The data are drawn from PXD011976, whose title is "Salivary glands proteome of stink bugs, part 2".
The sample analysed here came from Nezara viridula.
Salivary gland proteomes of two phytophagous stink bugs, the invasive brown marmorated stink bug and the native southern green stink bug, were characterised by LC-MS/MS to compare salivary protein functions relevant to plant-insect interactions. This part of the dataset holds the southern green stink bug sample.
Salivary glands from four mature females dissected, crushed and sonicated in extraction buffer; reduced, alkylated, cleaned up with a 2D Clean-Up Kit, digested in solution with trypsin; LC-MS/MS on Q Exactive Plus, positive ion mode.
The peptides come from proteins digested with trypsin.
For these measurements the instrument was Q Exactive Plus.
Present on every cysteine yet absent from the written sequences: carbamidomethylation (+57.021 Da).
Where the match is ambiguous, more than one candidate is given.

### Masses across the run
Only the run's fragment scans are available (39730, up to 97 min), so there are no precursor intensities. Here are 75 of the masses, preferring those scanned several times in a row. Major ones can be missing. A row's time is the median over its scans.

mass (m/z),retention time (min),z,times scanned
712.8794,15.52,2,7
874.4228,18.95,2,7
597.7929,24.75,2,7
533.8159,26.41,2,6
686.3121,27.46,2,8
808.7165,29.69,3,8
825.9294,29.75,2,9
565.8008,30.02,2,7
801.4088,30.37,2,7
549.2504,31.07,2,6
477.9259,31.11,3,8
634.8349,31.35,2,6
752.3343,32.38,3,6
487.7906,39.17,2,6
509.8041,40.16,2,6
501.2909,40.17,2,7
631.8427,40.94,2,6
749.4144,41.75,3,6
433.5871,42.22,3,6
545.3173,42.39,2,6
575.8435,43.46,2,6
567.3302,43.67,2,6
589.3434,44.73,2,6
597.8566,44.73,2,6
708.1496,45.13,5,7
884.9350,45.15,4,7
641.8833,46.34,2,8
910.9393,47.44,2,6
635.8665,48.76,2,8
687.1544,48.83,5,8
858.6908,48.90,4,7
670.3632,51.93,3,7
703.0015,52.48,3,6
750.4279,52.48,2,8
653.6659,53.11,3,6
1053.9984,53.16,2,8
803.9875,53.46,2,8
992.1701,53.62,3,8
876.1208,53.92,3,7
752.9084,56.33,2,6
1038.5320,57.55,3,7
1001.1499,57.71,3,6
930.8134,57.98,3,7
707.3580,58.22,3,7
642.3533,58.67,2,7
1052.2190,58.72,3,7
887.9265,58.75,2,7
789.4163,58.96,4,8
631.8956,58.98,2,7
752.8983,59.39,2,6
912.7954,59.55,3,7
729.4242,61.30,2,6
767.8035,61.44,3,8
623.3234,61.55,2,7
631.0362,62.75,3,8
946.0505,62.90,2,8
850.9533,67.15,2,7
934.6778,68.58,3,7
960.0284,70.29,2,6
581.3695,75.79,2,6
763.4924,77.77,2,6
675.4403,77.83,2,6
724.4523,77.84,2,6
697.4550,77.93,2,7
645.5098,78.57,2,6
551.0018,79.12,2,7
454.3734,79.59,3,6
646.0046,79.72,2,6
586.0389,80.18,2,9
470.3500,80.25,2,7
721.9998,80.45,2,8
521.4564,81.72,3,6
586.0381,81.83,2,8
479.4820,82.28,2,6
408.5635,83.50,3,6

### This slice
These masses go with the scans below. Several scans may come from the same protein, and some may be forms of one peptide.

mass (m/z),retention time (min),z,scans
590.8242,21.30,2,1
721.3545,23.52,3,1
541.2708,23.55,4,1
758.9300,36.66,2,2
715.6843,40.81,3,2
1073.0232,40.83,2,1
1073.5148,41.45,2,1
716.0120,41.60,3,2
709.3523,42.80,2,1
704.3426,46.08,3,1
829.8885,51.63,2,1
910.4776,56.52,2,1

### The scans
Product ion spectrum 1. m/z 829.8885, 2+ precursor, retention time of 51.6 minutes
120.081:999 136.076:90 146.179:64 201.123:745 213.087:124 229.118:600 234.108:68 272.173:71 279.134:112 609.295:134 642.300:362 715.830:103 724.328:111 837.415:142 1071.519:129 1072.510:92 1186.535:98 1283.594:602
Labelled peaks: 609.30 -> y5; 724.33 -> y6; 837.42 -> y7; 1071.52 -> y9; 1186.54 -> y10; 1283.59 -> y11; 642.30 -> y11^2+; 715.83 -> y12^2+; 229.12 -> b2; 201.12 -> a2; 213.09 -> internal-PD; 120.08 -> immonium F; 136.08 -> immonium Y
Ranking:
1. DLFPDSFLDANNYK 0.99
Protein: Hydroxysteroid dehydrogenase-like protein 2 (NEZAVI_LOCUS3102, A0A9P0E948)

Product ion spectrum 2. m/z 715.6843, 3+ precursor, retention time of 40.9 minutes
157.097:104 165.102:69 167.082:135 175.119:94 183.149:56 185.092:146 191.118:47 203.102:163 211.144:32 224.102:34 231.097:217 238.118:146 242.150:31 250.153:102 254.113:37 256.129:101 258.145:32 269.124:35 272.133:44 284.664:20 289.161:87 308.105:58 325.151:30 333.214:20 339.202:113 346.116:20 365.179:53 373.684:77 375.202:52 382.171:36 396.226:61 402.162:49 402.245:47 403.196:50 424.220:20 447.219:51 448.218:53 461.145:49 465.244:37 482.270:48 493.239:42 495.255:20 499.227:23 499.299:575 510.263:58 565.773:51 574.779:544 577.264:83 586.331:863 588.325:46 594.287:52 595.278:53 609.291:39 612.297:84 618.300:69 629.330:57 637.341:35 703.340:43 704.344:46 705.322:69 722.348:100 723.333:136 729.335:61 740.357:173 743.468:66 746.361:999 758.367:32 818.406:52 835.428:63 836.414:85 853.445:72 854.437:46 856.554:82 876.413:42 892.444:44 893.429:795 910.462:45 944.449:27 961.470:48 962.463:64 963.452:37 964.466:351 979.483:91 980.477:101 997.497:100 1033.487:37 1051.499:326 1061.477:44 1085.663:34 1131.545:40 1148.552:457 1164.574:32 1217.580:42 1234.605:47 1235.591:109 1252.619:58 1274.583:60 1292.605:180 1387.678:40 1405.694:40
Labelled peaks: 175.12 -> y1; 289.16 -> y2; 402.25 -> y3; 499.30 -> y4; 250.15 -> y4^2+; 586.33 -> y5; 746.36 -> y6; 373.68 -> y6^2+; 893.43 -> y7; 447.22 -> y7^2+; 964.47 -> y8; 1051.50 -> y9; 1148.55 -> y10; 574.78 -> y10^2+; 1235.59 -> y11; 618.30 -> y11^2+; 1292.61 -> y12; 1405.69 -> y13; 231.10 -> b2; 402.16 -> b4; 612.30 -> b6; 740.36 -> b7; 853.45 -> b8; 910.46 -> b9; 997.50 -> b10; 1252.62 -> b13; 272.13 -> y2-NH3; 482.27 -> y4-NH3; 284.66 -> y5-H2O^2+; 729.34 -> y6-NH3; 1033.49 -> y9-H2O; 565.77 -> y10-H2O^2+; 1217.58 -> y11-H2O; 609.29 -> y11-H2O^2+; 1274.58 -> y12-H2O; 1387.68 -> y13-H2O; 758.37 -> y14-H2O^2+; 594.29 -> b6-H2O; 595.28 -> b6-NH3; 722.35 -> b7-H2O; 723.33 -> b7-NH3; 835.43 -> b8-H2O; 836.41 -> b8-NH3; 892.44 -> b9-H2O; 979.48 -> b10-H2O; 1234.61 -> b13-H2O; 203.10 -> a2; 157.10 -> internal-SP-CO; 167.08 -> internal-SP-H2O; 183.15 -> internal-PL-CO; 185.09 -> internal-SP; 211.14 -> internal-PL; 238.12 -> internal-PSA-H2O; 242.15 -> internal-LQ; 256.13 -> internal-PSA; 258.15 -> internal-LGS; 269.12 -> internal-NGP; 308.11 -> internal-FC; 339.20 -> internal-PLQ; 396.23 -> internal-GPLQ; 403.20 -> internal-PSAF
Ranking:
1. TENGPLQLGSPSAFCSPINR 0.99
Protein: SUEL-type lectin domain-containing protein (NEZAVI_LOCUS14679, A0A9P0HSF6)

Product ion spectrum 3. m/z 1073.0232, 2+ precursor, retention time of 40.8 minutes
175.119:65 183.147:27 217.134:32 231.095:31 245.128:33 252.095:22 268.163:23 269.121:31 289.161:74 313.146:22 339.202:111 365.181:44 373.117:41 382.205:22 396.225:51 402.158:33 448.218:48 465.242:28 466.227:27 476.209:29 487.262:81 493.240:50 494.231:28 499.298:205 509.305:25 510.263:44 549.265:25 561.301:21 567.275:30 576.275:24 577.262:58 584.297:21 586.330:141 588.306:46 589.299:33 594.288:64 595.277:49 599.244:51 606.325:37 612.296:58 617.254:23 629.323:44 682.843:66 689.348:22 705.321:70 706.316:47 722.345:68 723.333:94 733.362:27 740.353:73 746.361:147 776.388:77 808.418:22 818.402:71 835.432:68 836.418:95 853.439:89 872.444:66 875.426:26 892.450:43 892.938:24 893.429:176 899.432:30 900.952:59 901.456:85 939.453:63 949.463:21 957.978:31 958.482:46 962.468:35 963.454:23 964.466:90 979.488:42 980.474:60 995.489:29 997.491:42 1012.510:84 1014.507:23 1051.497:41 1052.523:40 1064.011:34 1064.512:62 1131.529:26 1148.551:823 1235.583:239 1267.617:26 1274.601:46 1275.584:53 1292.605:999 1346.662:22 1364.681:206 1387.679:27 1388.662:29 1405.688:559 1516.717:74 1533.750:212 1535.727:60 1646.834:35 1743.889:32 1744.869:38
Same neutral mass as scan 2, in a different charge state and at about the same time. Shared peaks include that scan's y6, y7, y8, y9, y10, y11, y12 and y13.
Labelled peaks: 175.12 -> y1; 289.16 -> y2; 499.30 -> y4; 586.33 -> y5; 746.36 -> y6; 893.43 -> y7; 964.47 -> y8; 1051.50 -> y9; 1148.55 -> y10; 1235.58 -> y11; 1292.61 -> y12; 1405.69 -> y13; 1533.75 -> y14; 1646.83 -> y15; 1743.89 -> y16; 872.44 -> y16^2+; 900.95 -> y17^2+; 957.98 -> y18^2+; 231.10 -> b2; 402.16 -> b4; 612.30 -> b6; 740.35 -> b7; 853.44 -> b8; 997.49 -> b10; 875.43 -> y7-H2O; 1131.53 -> y10-NH3; 1274.60 -> y12-H2O; 1275.58 -> y12-NH3; 1387.68 -> y13-H2O; 1388.66 -> y13-NH3; 1516.72 -> y14-NH3; 949.46 -> y18-NH3^2+; 594.29 -> b6-H2O; 595.28 -> b6-NH3; 722.35 -> b7-H2O; 723.33 -> b7-NH3; 835.43 -> b8-H2O; 836.42 -> b8-NH3; 892.45 -> b9-H2O; 979.49 -> b10-H2O; 980.47 -> b10-NH3; 1064.01 -> precursor-H2O^2+; 1064.51 -> precursor-NH3^2+; 268.16 -> internal-GPL; 339.20 -> internal-PLQ; 382.21 -> internal-NGPL; 396.23 -> internal-GPLQ; 509.31 -> internal-PLQLG; 901.46 -> y17^2+ iso1; 958.48 -> y18^2+ iso1
Ranking:
1. TENGPLQLGSPSAFCSPINR 0.99
Protein: SUEL-type lectin domain-containing protein (NEZAVI_LOCUS14679, A0A9P0HSF6)

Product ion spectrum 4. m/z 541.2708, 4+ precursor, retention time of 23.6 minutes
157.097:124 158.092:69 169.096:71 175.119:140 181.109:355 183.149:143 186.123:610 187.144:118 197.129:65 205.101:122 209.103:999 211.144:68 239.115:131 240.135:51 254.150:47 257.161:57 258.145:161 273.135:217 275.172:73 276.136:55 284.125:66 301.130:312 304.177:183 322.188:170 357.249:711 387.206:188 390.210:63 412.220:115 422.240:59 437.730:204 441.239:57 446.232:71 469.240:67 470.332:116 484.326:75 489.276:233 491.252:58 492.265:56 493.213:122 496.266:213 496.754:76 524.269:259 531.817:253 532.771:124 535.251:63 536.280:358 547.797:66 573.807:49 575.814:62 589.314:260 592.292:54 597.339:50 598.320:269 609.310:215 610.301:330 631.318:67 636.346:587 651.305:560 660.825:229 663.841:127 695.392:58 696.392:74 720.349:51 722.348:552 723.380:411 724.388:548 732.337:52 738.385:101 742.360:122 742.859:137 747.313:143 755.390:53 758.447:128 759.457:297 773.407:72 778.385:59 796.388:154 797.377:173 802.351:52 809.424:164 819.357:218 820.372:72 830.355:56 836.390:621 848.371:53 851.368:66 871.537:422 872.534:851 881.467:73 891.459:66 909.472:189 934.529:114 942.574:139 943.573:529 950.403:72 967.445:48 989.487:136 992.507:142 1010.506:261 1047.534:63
Labelled peaks: 275.17 -> y2; 422.24 -> y3; 536.28 -> y4; 651.31 -> y5; 722.35 -> y6; 836.39 -> y7; 186.12 -> b2; 469.24 -> b5; 597.34 -> b6; 809.42 -> b8; 491.25 -> b10^2+; 547.80 -> b11^2+; 598.32 -> b12^2+; 663.84 -> b13^2+; 257.16 -> y2-H2O; 258.15 -> y2-NH3; 819.36 -> y7-NH3; 950.40 -> y8-NH3; 169.10 -> b2-NH3; 589.31 -> b12-H2O^2+; 284.13 -> internal-PAD; 412.22 -> internal-KPAD
Ranking:
1. GKPADKPDATLTMNADNFQK 0.99
Protein: Hydroxysteroid dehydrogenase-like protein 2 (NEZAVI_LOCUS3102, A0A9P0E948)

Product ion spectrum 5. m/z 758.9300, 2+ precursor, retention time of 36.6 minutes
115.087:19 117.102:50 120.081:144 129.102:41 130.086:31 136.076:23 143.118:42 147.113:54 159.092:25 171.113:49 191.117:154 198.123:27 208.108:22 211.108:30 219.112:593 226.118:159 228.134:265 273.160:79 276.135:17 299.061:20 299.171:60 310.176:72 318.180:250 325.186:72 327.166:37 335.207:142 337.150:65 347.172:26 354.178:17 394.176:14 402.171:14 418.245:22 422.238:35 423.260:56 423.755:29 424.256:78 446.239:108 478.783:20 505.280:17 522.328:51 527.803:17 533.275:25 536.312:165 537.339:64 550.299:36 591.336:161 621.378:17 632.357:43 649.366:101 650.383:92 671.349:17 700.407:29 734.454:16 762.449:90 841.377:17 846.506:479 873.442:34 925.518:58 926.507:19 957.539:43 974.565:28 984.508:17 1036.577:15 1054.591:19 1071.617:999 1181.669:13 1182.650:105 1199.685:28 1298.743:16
Labelled peaks: 147.11 -> y1; 310.18 -> y2; 423.26 -> y3; 522.33 -> y4; 650.38 -> y5; 846.51 -> y7; 423.76 -> y7^2+; 974.57 -> y8; 1071.62 -> y9; 536.31 -> y9^2+; 1199.69 -> y10; 1298.74 -> y11; 219.11 -> b2; 318.18 -> b3; 446.24 -> b4; 671.35 -> b6; 129.10 -> y1-H2O; 130.09 -> y1-NH3; 957.54 -> y8-NH3; 1054.59 -> y9-NH3; 527.80 -> y9-NH3^2+; 1182.65 -> y10-NH3; 191.12 -> a2; 418.25 -> a4; 143.12 -> internal-AV-CO; 171.11 -> internal-AV; 198.12 -> internal-QP-CO; 226.12 -> internal-QP; 228.13 -> internal-VQ; 299.17 -> internal-AVQ; 325.19 -> internal-VQP; 354.18 -> internal-QPQ; 422.24 -> internal-PQPV; 424.26 -> internal-PVQV; 537.34 -> internal-PVQVL; 550.30 -> internal-PQPVQ; 649.37 -> internal-PQPVQV; 120.08 -> immonium F; 136.08 -> immonium Y
Ranking:
1. FAVQPQPVQVLYK 0.99
Protein: SUEL-type lectin domain-containing protein (NEZAVI_LOCUS14679, A0A9P0HSF6)

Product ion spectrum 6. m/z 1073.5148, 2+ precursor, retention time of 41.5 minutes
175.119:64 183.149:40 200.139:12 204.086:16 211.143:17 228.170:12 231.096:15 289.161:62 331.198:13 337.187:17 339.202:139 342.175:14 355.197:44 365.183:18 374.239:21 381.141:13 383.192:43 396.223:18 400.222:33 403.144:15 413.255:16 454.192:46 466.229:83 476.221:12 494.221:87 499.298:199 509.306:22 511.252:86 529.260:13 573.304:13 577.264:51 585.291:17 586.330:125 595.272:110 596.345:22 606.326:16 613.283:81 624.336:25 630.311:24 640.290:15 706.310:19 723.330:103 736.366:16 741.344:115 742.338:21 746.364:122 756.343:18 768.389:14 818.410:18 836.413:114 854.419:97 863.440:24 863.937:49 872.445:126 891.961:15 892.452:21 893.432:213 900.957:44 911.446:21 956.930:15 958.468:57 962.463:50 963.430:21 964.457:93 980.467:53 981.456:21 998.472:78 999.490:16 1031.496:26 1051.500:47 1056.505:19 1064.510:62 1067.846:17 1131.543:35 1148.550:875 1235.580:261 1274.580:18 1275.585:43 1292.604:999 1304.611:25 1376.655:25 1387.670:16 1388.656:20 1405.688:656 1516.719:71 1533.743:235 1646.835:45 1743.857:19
Against scan 3, this peptide measures about 0.98 Da heavier. The peaks in common include that scan's y10, y11, y12, y13, y14, y15, y16^2+ and y17^2+. Shifted by that mass: that scan's b4 to 403.14, b6 to 613.28, b7 to 741.34, b8 to 854.42, b10 to 998.47.
Labelled peaks: 175.12 -> y1; 289.16 -> y2; 499.30 -> y4; 586.33 -> y5; 746.36 -> y6; 893.43 -> y7; 964.46 -> y8; 1051.50 -> y9; 1148.55 -> y10; 1235.58 -> y11; 1292.60 -> y12; 1405.69 -> y13; 1533.74 -> y14; 1646.84 -> y15; 872.45 -> y16^2+; 900.96 -> y17^2+; 958.47 -> y18^2+; 231.10 -> b2; 403.14 -> b4; 613.28 -> b6; 741.34 -> b7; 854.42 -> b8; 911.45 -> b9; 998.47 -> b10; 1274.58 -> y12-H2O; 1275.59 -> y12-NH3; 1387.67 -> y13-H2O; 1388.66 -> y13-NH3; 1516.72 -> y14-NH3; 863.44 -> y16-H2O^2+; 863.94 -> y16-NH3^2+; 891.96 -> y17-H2O^2+; 892.45 -> y17-NH3^2+; 595.27 -> b6-H2O; 723.33 -> b7-H2O; 836.41 -> b8-H2O; 980.47 -> b10-H2O; 981.46 -> b10-NH3; 585.29 -> a6; 1064.51 -> precursor-H2O^2+; 183.15 -> internal-PL-CO; 211.14 -> internal-PL; 339.20 -> internal-PLQ; 355.20 -> internal-LGSP; 383.19 -> internal-N[Deamidated]GPL; 396.22 -> internal-GPLQ; 509.31 -> internal-PLQLG
Ranking:
1. TEN[Deamidated]GPLQLGSPSAFCSPINR 0.99
Protein: SUEL-type lectin domain-containing protein (NEZAVI_LOCUS14679, A0A9P0HSF6)

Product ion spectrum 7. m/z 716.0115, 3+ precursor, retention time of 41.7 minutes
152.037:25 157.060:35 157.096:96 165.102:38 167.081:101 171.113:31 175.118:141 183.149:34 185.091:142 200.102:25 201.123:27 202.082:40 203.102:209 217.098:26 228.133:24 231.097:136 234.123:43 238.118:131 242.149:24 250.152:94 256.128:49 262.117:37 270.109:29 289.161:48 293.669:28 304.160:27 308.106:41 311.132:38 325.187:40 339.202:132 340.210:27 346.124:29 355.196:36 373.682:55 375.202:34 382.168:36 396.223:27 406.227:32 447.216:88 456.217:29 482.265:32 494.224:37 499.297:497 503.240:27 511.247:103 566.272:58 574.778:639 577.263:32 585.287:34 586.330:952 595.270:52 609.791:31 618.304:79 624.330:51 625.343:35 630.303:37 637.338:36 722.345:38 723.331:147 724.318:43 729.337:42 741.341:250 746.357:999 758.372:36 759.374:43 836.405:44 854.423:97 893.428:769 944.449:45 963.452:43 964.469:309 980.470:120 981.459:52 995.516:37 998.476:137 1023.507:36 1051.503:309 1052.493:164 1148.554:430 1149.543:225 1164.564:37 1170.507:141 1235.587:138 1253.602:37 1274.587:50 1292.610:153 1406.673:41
Same neutral mass as scan 6, in a different charge state and at about the same time. Recurring here: scan 6's y5, y6, y7, y8, y9, y10, y11 and y12.
Labelled peaks: 175.12 -> y1; 289.16 -> y2; 499.30 -> y4; 250.15 -> y4^2+; 586.33 -> y5; 293.67 -> y5^2+; 746.36 -> y6; 373.68 -> y6^2+; 893.43 -> y7; 447.22 -> y7^2+; 964.47 -> y8; 1051.50 -> y9; 1148.55 -> y10; 574.78 -> y10^2+; 1235.59 -> y11; 1292.61 -> y12; 231.10 -> b2; 346.12 -> b3; 741.34 -> b7; 854.42 -> b8; 998.48 -> b10; 1253.60 -> b13; 482.27 -> y4-NH3; 729.34 -> y6-NH3; 566.27 -> y10-NH3^2+; 1274.59 -> y12-H2O; 758.37 -> y14-H2O^2+; 595.27 -> b6-H2O; 723.33 -> b7-H2O; 724.32 -> b7-NH3; 836.41 -> b8-H2O; 980.47 -> b10-H2O; 981.46 -> b10-NH3; 1164.56 -> b12-H2O; 203.10 -> a2; 157.10 -> internal-SP-CO; 167.08 -> internal-SP-H2O; 171.11 -> internal-LG; 185.09 -> internal-SP; 228.13 -> internal-IN; 238.12 -> internal-PSA-H2O; 242.15 -> internal-LQ; 256.13 -> internal-PSA; 270.11 -> internal-N[Deamidated]GP; 308.11 -> internal-FC; 325.19 -> internal-PIN; 339.20 -> internal-PLQ; 355.20 -> internal-LGSP; 396.22 -> internal-GPLQ
Ranking:
1. TEN[Deamidated]GPLQLGSPSAFCSPINR 0.99
Protein: SUEL-type lectin domain-containing protein (NEZAVI_LOCUS14679, A0A9P0HSF6)

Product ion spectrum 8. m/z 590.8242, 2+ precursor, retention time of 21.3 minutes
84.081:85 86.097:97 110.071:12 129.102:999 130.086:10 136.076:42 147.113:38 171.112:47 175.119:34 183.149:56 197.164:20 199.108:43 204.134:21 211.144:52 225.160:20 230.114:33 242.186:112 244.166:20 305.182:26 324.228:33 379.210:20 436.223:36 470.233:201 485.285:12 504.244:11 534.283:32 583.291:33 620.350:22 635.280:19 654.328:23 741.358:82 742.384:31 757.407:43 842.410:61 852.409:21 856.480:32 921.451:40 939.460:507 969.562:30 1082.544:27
Labelled peaks: 147.11 -> y1; 204.13 -> y2; 305.18 -> y3; 436.22 -> y4; 583.29 -> y5; 654.33 -> y6; 741.36 -> y7; 842.41 -> y8; 939.46 -> y9; 470.23 -> y9^2+; 534.28 -> y10^2+; 242.19 -> b2; 129.10 -> y1-H2O; 130.09 -> y1-NH3; 921.45 -> y9-H2O; 225.16 -> b2-NH3; 171.11 -> internal-PT-CO; 199.11 -> internal-PT; 504.24 -> internal-PTSAF; 84.08 -> immonium K-NH3; 86.10 -> immonium L/I
Ranking:
1. LKPTSAFMTGK 0.99
Protein: Hydroxysteroid dehydrogenase-like protein 2 (NEZAVI_LOCUS3102, A0A9P0E948)

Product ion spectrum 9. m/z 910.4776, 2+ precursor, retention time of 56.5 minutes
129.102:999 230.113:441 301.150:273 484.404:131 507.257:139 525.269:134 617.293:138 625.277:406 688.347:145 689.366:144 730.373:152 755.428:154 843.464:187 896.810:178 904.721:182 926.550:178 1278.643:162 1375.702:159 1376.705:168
Labelled peaks: none made
Ranking: unidentified

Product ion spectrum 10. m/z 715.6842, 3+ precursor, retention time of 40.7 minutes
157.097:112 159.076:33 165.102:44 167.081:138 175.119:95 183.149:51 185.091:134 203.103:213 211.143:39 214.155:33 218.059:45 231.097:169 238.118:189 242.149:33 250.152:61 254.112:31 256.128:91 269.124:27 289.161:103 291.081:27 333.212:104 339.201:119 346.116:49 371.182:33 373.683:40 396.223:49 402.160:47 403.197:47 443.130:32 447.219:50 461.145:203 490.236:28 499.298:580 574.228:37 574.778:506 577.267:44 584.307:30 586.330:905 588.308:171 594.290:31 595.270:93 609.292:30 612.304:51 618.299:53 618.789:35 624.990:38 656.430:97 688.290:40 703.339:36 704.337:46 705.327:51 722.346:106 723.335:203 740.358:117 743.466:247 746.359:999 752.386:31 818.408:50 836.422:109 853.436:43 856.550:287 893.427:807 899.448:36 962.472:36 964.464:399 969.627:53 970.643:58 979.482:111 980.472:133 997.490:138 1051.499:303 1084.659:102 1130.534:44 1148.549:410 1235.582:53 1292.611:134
The same precursor as scan 2 and at about the same time. Recurring here: scan 2's y7^2+, y8, y9, y10, y10^2+, y11, y11^2+ and y12.
Labelled peaks: 175.12 -> y1; 289.16 -> y2; 499.30 -> y4; 250.15 -> y4^2+; 586.33 -> y5; 746.36 -> y6; 373.68 -> y6^2+; 893.43 -> y7; 447.22 -> y7^2+; 964.46 -> y8; 1051.50 -> y9; 1148.55 -> y10; 574.78 -> y10^2+; 1235.58 -> y11; 618.30 -> y11^2+; 1292.61 -> y12; 231.10 -> b2; 402.16 -> b4; 612.30 -> b6; 740.36 -> b7; 853.44 -> b8; 997.49 -> b10; 1130.53 -> y10-H2O; 609.29 -> y11-H2O^2+; 594.29 -> b6-H2O; 595.27 -> b6-NH3; 722.35 -> b7-H2O; 723.34 -> b7-NH3; 979.48 -> b10-H2O; 980.47 -> b10-NH3; 203.10 -> a2; 584.31 -> a6; 157.10 -> internal-SP-CO; 159.08 -> internal-SA; 167.08 -> internal-SP-H2O; 183.15 -> internal-PL-CO; 185.09 -> internal-SP; 211.14 -> internal-PL; 214.16 -> internal-LQ-CO; 238.12 -> internal-PSA-H2O; 242.15 -> internal-LQ; 256.13 -> internal-PSA; 269.12 -> internal-NGP; 339.20 -> internal-PLQ; 396.22 -> internal-GPLQ; 403.20 -> internal-PSAF
Ranking:
1. TENGPLQLGSPSAFCSPINR 0.99
Protein: SUEL-type lectin domain-containing protein (NEZAVI_LOCUS14679, A0A9P0HSF6)

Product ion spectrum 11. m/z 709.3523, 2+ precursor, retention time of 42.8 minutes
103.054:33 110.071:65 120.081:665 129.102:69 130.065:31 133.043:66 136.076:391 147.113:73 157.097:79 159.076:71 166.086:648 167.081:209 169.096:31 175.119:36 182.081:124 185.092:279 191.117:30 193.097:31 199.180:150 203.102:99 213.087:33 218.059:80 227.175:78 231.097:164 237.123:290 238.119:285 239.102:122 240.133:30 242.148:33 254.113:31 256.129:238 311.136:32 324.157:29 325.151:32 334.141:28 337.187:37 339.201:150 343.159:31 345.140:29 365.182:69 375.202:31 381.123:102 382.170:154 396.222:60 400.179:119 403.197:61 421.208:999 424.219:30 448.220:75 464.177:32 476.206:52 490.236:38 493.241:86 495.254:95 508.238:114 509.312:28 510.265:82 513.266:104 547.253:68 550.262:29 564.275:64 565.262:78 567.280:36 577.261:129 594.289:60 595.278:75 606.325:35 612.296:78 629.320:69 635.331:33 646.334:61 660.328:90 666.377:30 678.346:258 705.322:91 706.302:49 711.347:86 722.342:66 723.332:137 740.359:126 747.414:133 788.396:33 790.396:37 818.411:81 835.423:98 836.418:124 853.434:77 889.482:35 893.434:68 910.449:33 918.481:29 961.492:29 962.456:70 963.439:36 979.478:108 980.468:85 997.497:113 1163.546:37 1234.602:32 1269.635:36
Compared with scan 10, the neutral mass is about 727.34 Da lighter. The peaks in common include that scan's b2, b6, b7, b8 and b10. Moved by the same mass: scan 10's y7 to 166.09 (y1 here), y8 to 237.12 (y2 here), y9 to 324.16 (y3 here), y10 to 421.21 (y4 here), y11 to 508.24 (y5 here).
Labelled peaks: 166.09 -> y1; 237.12 -> y2; 324.16 -> y3; 421.21 -> y4; 508.24 -> y5; 565.26 -> y6; 678.35 -> y7; 231.10 -> b2; 345.14 -> b3; 612.30 -> b6; 740.36 -> b7; 853.43 -> b8; 910.45 -> b9; 997.50 -> b10; 403.20 -> y4-H2O; 490.24 -> y5-H2O; 547.25 -> y6-H2O; 660.33 -> y7-H2O; 788.40 -> y8-H2O; 213.09 -> b2-H2O; 594.29 -> b6-H2O; 595.28 -> b6-NH3; 722.34 -> b7-H2O; 723.33 -> b7-NH3; 835.42 -> b8-H2O; 836.42 -> b8-NH3; 893.43 -> b9-NH3; 979.48 -> b10-H2O; 980.47 -> b10-NH3; 1234.60 -> b13-H2O; 203.10 -> a2; 157.10 -> internal-SP-CO; 159.08 -> internal-SA; 167.08 -> internal-SP-H2O; 185.09 -> internal-SP; 238.12 -> internal-PSA-H2O; 242.15 -> internal-LQ; 256.13 -> internal-PSA; 339.20 -> internal-PLQ; 343.16 -> internal-SPSA; 396.22 -> internal-GPLQ; 120.08 -> immonium F
Ranking:
1. TENGPLQLGSPSAF 0.99
Protein: SUEL-type lectin domain-containing protein (NEZAVI_LOCUS14679, A0A9P0HSF6)

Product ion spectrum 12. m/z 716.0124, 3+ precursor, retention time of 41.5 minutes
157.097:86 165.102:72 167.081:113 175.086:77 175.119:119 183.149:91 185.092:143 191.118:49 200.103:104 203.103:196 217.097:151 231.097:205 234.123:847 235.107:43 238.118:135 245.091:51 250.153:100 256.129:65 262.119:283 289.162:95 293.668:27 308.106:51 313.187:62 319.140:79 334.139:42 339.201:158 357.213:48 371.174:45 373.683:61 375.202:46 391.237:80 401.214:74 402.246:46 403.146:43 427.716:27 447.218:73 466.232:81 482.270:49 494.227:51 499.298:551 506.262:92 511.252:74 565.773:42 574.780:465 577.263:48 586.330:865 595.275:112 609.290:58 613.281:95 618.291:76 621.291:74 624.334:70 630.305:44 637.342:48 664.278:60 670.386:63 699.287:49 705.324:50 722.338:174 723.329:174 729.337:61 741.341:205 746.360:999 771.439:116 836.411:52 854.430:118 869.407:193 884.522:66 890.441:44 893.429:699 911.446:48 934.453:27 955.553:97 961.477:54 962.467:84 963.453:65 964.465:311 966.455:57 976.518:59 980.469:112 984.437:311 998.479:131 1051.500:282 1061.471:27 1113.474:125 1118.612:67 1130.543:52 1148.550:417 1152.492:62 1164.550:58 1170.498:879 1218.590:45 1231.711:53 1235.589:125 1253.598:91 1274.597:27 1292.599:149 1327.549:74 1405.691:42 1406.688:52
The same neutral mass as scan 6, at another charge and at about the same time. The peaks in common include that scan's y6, y7, y8, y9, y10, y11, y12 and y13.
Labelled peaks: 175.12 -> y1; 289.16 -> y2; 402.25 -> y3; 499.30 -> y4; 250.15 -> y4^2+; 586.33 -> y5; 293.67 -> y5^2+; 746.36 -> y6; 373.68 -> y6^2+; 893.43 -> y7; 447.22 -> y7^2+; 964.47 -> y8; 1051.50 -> y9; 1148.55 -> y10; 574.78 -> y10^2+; 1235.59 -> y11; 618.29 -> y11^2+; 1292.60 -> y12; 1405.69 -> y13; 231.10 -> b2; 403.15 -> b4; 613.28 -> b6; 741.34 -> b7; 854.43 -> b8; 911.45 -> b9; 998.48 -> b10; 1253.60 -> b13; 482.27 -> y4-NH3; 729.34 -> y6-NH3; 1130.54 -> y10-H2O; 565.77 -> y10-H2O^2+; 609.29 -> y11-H2O^2+; 1274.60 -> y12-H2O; 595.28 -> b6-H2O; 723.33 -> b7-H2O; 836.41 -> b8-H2O; 980.47 -> b10-H2O; 1164.55 -> b12-H2O; 203.10 -> a2; 157.10 -> internal-SP-CO; 167.08 -> internal-SP-H2O; 185.09 -> internal-SP; 238.12 -> internal-PSA-H2O; 256.13 -> internal-PSA; 308.11 -> internal-FC; 339.20 -> internal-PLQ; 1406.69 -> y13 iso1
Ranking:
1. TEN[Deamidated]GPLQLGSPSAFCSPINR 0.95
Protein: SUEL-type lectin domain-containing protein (NEZAVI_LOCUS14679, A0A9P0HSF6)

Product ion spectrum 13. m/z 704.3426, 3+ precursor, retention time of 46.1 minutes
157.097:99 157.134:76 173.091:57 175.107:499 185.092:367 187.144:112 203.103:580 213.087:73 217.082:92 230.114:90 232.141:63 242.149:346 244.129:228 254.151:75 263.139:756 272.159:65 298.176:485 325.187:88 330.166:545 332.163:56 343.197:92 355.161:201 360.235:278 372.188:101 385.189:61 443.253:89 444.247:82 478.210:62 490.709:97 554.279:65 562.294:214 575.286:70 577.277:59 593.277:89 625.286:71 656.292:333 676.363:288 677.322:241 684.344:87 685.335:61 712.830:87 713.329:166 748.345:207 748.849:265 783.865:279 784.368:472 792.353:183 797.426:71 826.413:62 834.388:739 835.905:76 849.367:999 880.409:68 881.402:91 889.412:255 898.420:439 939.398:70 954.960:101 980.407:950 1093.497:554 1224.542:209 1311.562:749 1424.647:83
Labelled peaks: 232.14 -> y2; 360.24 -> y3; 562.29 -> y5; 677.32 -> y6; 792.35 -> y7; 849.37 -> y8; 980.41 -> y9; 490.71 -> y9^2+; 1093.50 -> y10; 1224.54 -> y11; 1311.56 -> y12; 656.29 -> y12^2+; 1424.65 -> y13; 712.83 -> y13^2+; 748.35 -> y14^2+; 783.87 -> y15^2+; 834.39 -> y16^2+; 898.42 -> y17^2+; 954.96 -> y18^2+; 203.10 -> b2; 444.25 -> b4; 889.41 -> y17-H2O^2+; 185.09 -> b2-H2O; 298.18 -> b3-H2O; 175.11 -> a2; 173.09 -> internal-TA; 230.11 -> internal-QT; 242.15 -> internal-IQ; 244.13 -> internal-DK; 254.15 -> internal-AIS-H2O; 272.16 -> internal-AIS; 325.19 -> internal-TIQ-H2O; 332.16 -> internal-ISM; 343.20 -> internal-TIQ; 372.19 -> internal-QTAA; 748.85 -> y14^2+ iso1; 784.37 -> y15^2+ iso1
Ranking:
1. TTIQTAAISMLMGDDSDKGR 0.99
Protein: Hydroxysteroid dehydrogenase-like protein 2 (NEZAVI_LOCUS3102, A0A9P0E948)

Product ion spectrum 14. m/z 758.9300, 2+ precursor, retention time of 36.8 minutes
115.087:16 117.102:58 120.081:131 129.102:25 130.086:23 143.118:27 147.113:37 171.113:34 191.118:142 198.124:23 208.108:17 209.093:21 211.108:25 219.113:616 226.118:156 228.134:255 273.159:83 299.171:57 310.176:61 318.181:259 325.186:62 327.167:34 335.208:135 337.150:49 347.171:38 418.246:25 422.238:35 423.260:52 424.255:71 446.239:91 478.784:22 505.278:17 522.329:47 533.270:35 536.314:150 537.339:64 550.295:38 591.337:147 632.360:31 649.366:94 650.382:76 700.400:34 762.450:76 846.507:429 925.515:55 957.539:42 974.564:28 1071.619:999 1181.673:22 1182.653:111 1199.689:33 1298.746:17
Same precursor as scan 5 and at about the same time. Shared peaks include that scan's y3, y4, y5, y7, y8, y9, y9^2+ and y11.
Labelled peaks: 147.11 -> y1; 310.18 -> y2; 423.26 -> y3; 522.33 -> y4; 650.38 -> y5; 846.51 -> y7; 974.56 -> y8; 1071.62 -> y9; 536.31 -> y9^2+; 1298.75 -> y11; 219.11 -> b2; 318.18 -> b3; 446.24 -> b4; 129.10 -> y1-H2O; 130.09 -> y1-NH3; 957.54 -> y8-NH3; 1182.65 -> y10-NH3; 191.12 -> a2; 418.25 -> a4; 143.12 -> internal-AV-CO; 171.11 -> internal-AV; 198.12 -> internal-QP-CO; 226.12 -> internal-QP; 228.13 -> internal-VQ; 299.17 -> internal-AVQ; 325.19 -> internal-VQP; 422.24 -> internal-PQPV; 424.26 -> internal-PVQV; 537.34 -> internal-PVQVL; 550.30 -> internal-PQPVQ; 649.37 -> internal-PQPVQV; 700.40 -> internal-PVQVLY; 120.08 -> immonium F
Ranking:
1. FAVQPQPVQVLYK 0.99
Protein: SUEL-type lectin domain-containing protein (NEZAVI_LOCUS14679, A0A9P0HSF6)

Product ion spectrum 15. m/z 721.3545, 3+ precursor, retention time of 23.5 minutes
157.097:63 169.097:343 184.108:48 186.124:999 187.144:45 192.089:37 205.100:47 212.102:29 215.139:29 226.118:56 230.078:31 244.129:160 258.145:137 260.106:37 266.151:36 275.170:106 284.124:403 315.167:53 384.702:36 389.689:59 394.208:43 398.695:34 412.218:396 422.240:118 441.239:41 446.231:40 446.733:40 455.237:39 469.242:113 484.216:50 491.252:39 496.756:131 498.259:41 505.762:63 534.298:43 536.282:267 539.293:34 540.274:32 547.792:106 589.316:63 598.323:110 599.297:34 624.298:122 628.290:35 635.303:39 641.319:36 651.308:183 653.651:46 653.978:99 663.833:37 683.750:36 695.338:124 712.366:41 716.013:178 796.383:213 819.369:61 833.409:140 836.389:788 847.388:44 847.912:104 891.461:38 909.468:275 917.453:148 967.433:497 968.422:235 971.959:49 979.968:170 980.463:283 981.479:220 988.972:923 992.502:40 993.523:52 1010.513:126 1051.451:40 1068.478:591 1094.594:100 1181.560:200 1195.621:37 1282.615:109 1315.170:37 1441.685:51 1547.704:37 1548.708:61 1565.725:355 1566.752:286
Same neutral mass as scan 4, in a different charge state and at about the same time. Recurring here: scan 4's b11^2+, b12^2+, b13^2+, y2, y3, y4, y5 and y7.
Labelled peaks: 275.17 -> y2; 422.24 -> y3; 536.28 -> y4; 651.31 -> y5; 836.39 -> y7; 967.43 -> y8; 484.22 -> y8^2+; 1068.48 -> y9; 1181.56 -> y10; 1282.62 -> y11; 1565.73 -> y14; 988.97 -> y18^2+; 186.12 -> b2; 469.24 -> b5; 491.25 -> b10^2+; 1094.59 -> b11; 547.79 -> b11^2+; 1195.62 -> b12; 598.32 -> b12^2+; 663.83 -> b13^2+; 258.15 -> y2-NH3; 819.37 -> y7-NH3; 1051.45 -> y9-NH3; 1547.70 -> y14-H2O; 1548.71 -> y14-NH3; 979.97 -> y18-H2O^2+; 980.46 -> y18-NH3^2+; 169.10 -> b2-NH3; 266.15 -> b3-NH3; 226.12 -> b5-H2O^2+; 589.32 -> b12-H2O^2+; 187.14 -> internal-TL-CO; 215.14 -> internal-TL; 230.08 -> internal-DN; 244.13 -> internal-DK; 284.12 -> internal-PAD; 315.17 -> internal-ADK; 412.22 -> internal-KPAD; 498.26 -> internal-PDATL; 624.30 -> internal-PADKPD
Ranking:
1. GKPADKPDATLTMNADNFQK 0.99
Protein: Hydroxysteroid dehydrogenase-like protein 2 (NEZAVI_LOCUS3102, A0A9P0E948)

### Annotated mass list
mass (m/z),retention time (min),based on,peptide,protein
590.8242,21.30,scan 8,LKPTSAFMTGK,Hydroxysteroid dehydrogenase-like protein 2 (A0A9P0E948)
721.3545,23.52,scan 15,GKPADKPDATLTMNADNFQK,Hydroxysteroid dehydrogenase-like protein 2 (A0A9P0E948)
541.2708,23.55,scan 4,GKPADKPDATLTMNADNFQK,Hydroxysteroid dehydrogenase-like protein 2 (A0A9P0E948)
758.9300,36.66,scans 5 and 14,FAVQPQPVQVLYK,SUEL-type lectin domain-containing protein (A0A9P0HSF6)
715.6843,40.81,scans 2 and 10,TENGPLQLGSPSAFCSPINR,SUEL-type lectin domain-containing protein (A0A9P0HSF6)
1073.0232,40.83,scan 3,TENGPLQLGSPSAFCSPINR,SUEL-type lectin domain-containing protein (A0A9P0HSF6)
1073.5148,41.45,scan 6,TEN[Deamidated]GPLQLGSPSAFCSPINR,SUEL-type lectin domain-containing protein (A0A9P0HSF6)
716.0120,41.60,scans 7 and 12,TEN[Deamidated]GPLQLGSPSAFCSPINR,SUEL-type lectin domain-containing protein (A0A9P0HSF6)
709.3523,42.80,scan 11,TENGPLQLGSPSAF,SUEL-type lectin domain-containing protein (A0A9P0HSF6)
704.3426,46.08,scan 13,TTIQTAAISMLMGDDSDKGR,Hydroxysteroid dehydrogenase-like protein 2 (A0A9P0E948)
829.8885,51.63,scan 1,DLFPDSFLDANNYK,Hydroxysteroid dehydrogenase-like protein 2 (A0A9P0E948)
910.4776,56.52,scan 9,unassigned,-

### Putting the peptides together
- Scans 1, 4, 8, 13 and 15: 4 peptides of Hydroxysteroid dehydrogenase-like protein 2 (NEZAVI_LOCUS3102, A0A9P0E948). These scans cover residues 199-218, 270-283, 360-379 and 385-395 of its 419 residues.
- Scans 2, 3, 5, 6, 7, 10, 11, 12 and 14: 3 peptides of SUEL-type lectin domain-containing protein (NEZAVI_LOCUS14679, A0A9P0HSF6). These scans cover residues 1149-1181 of its 1187 residues.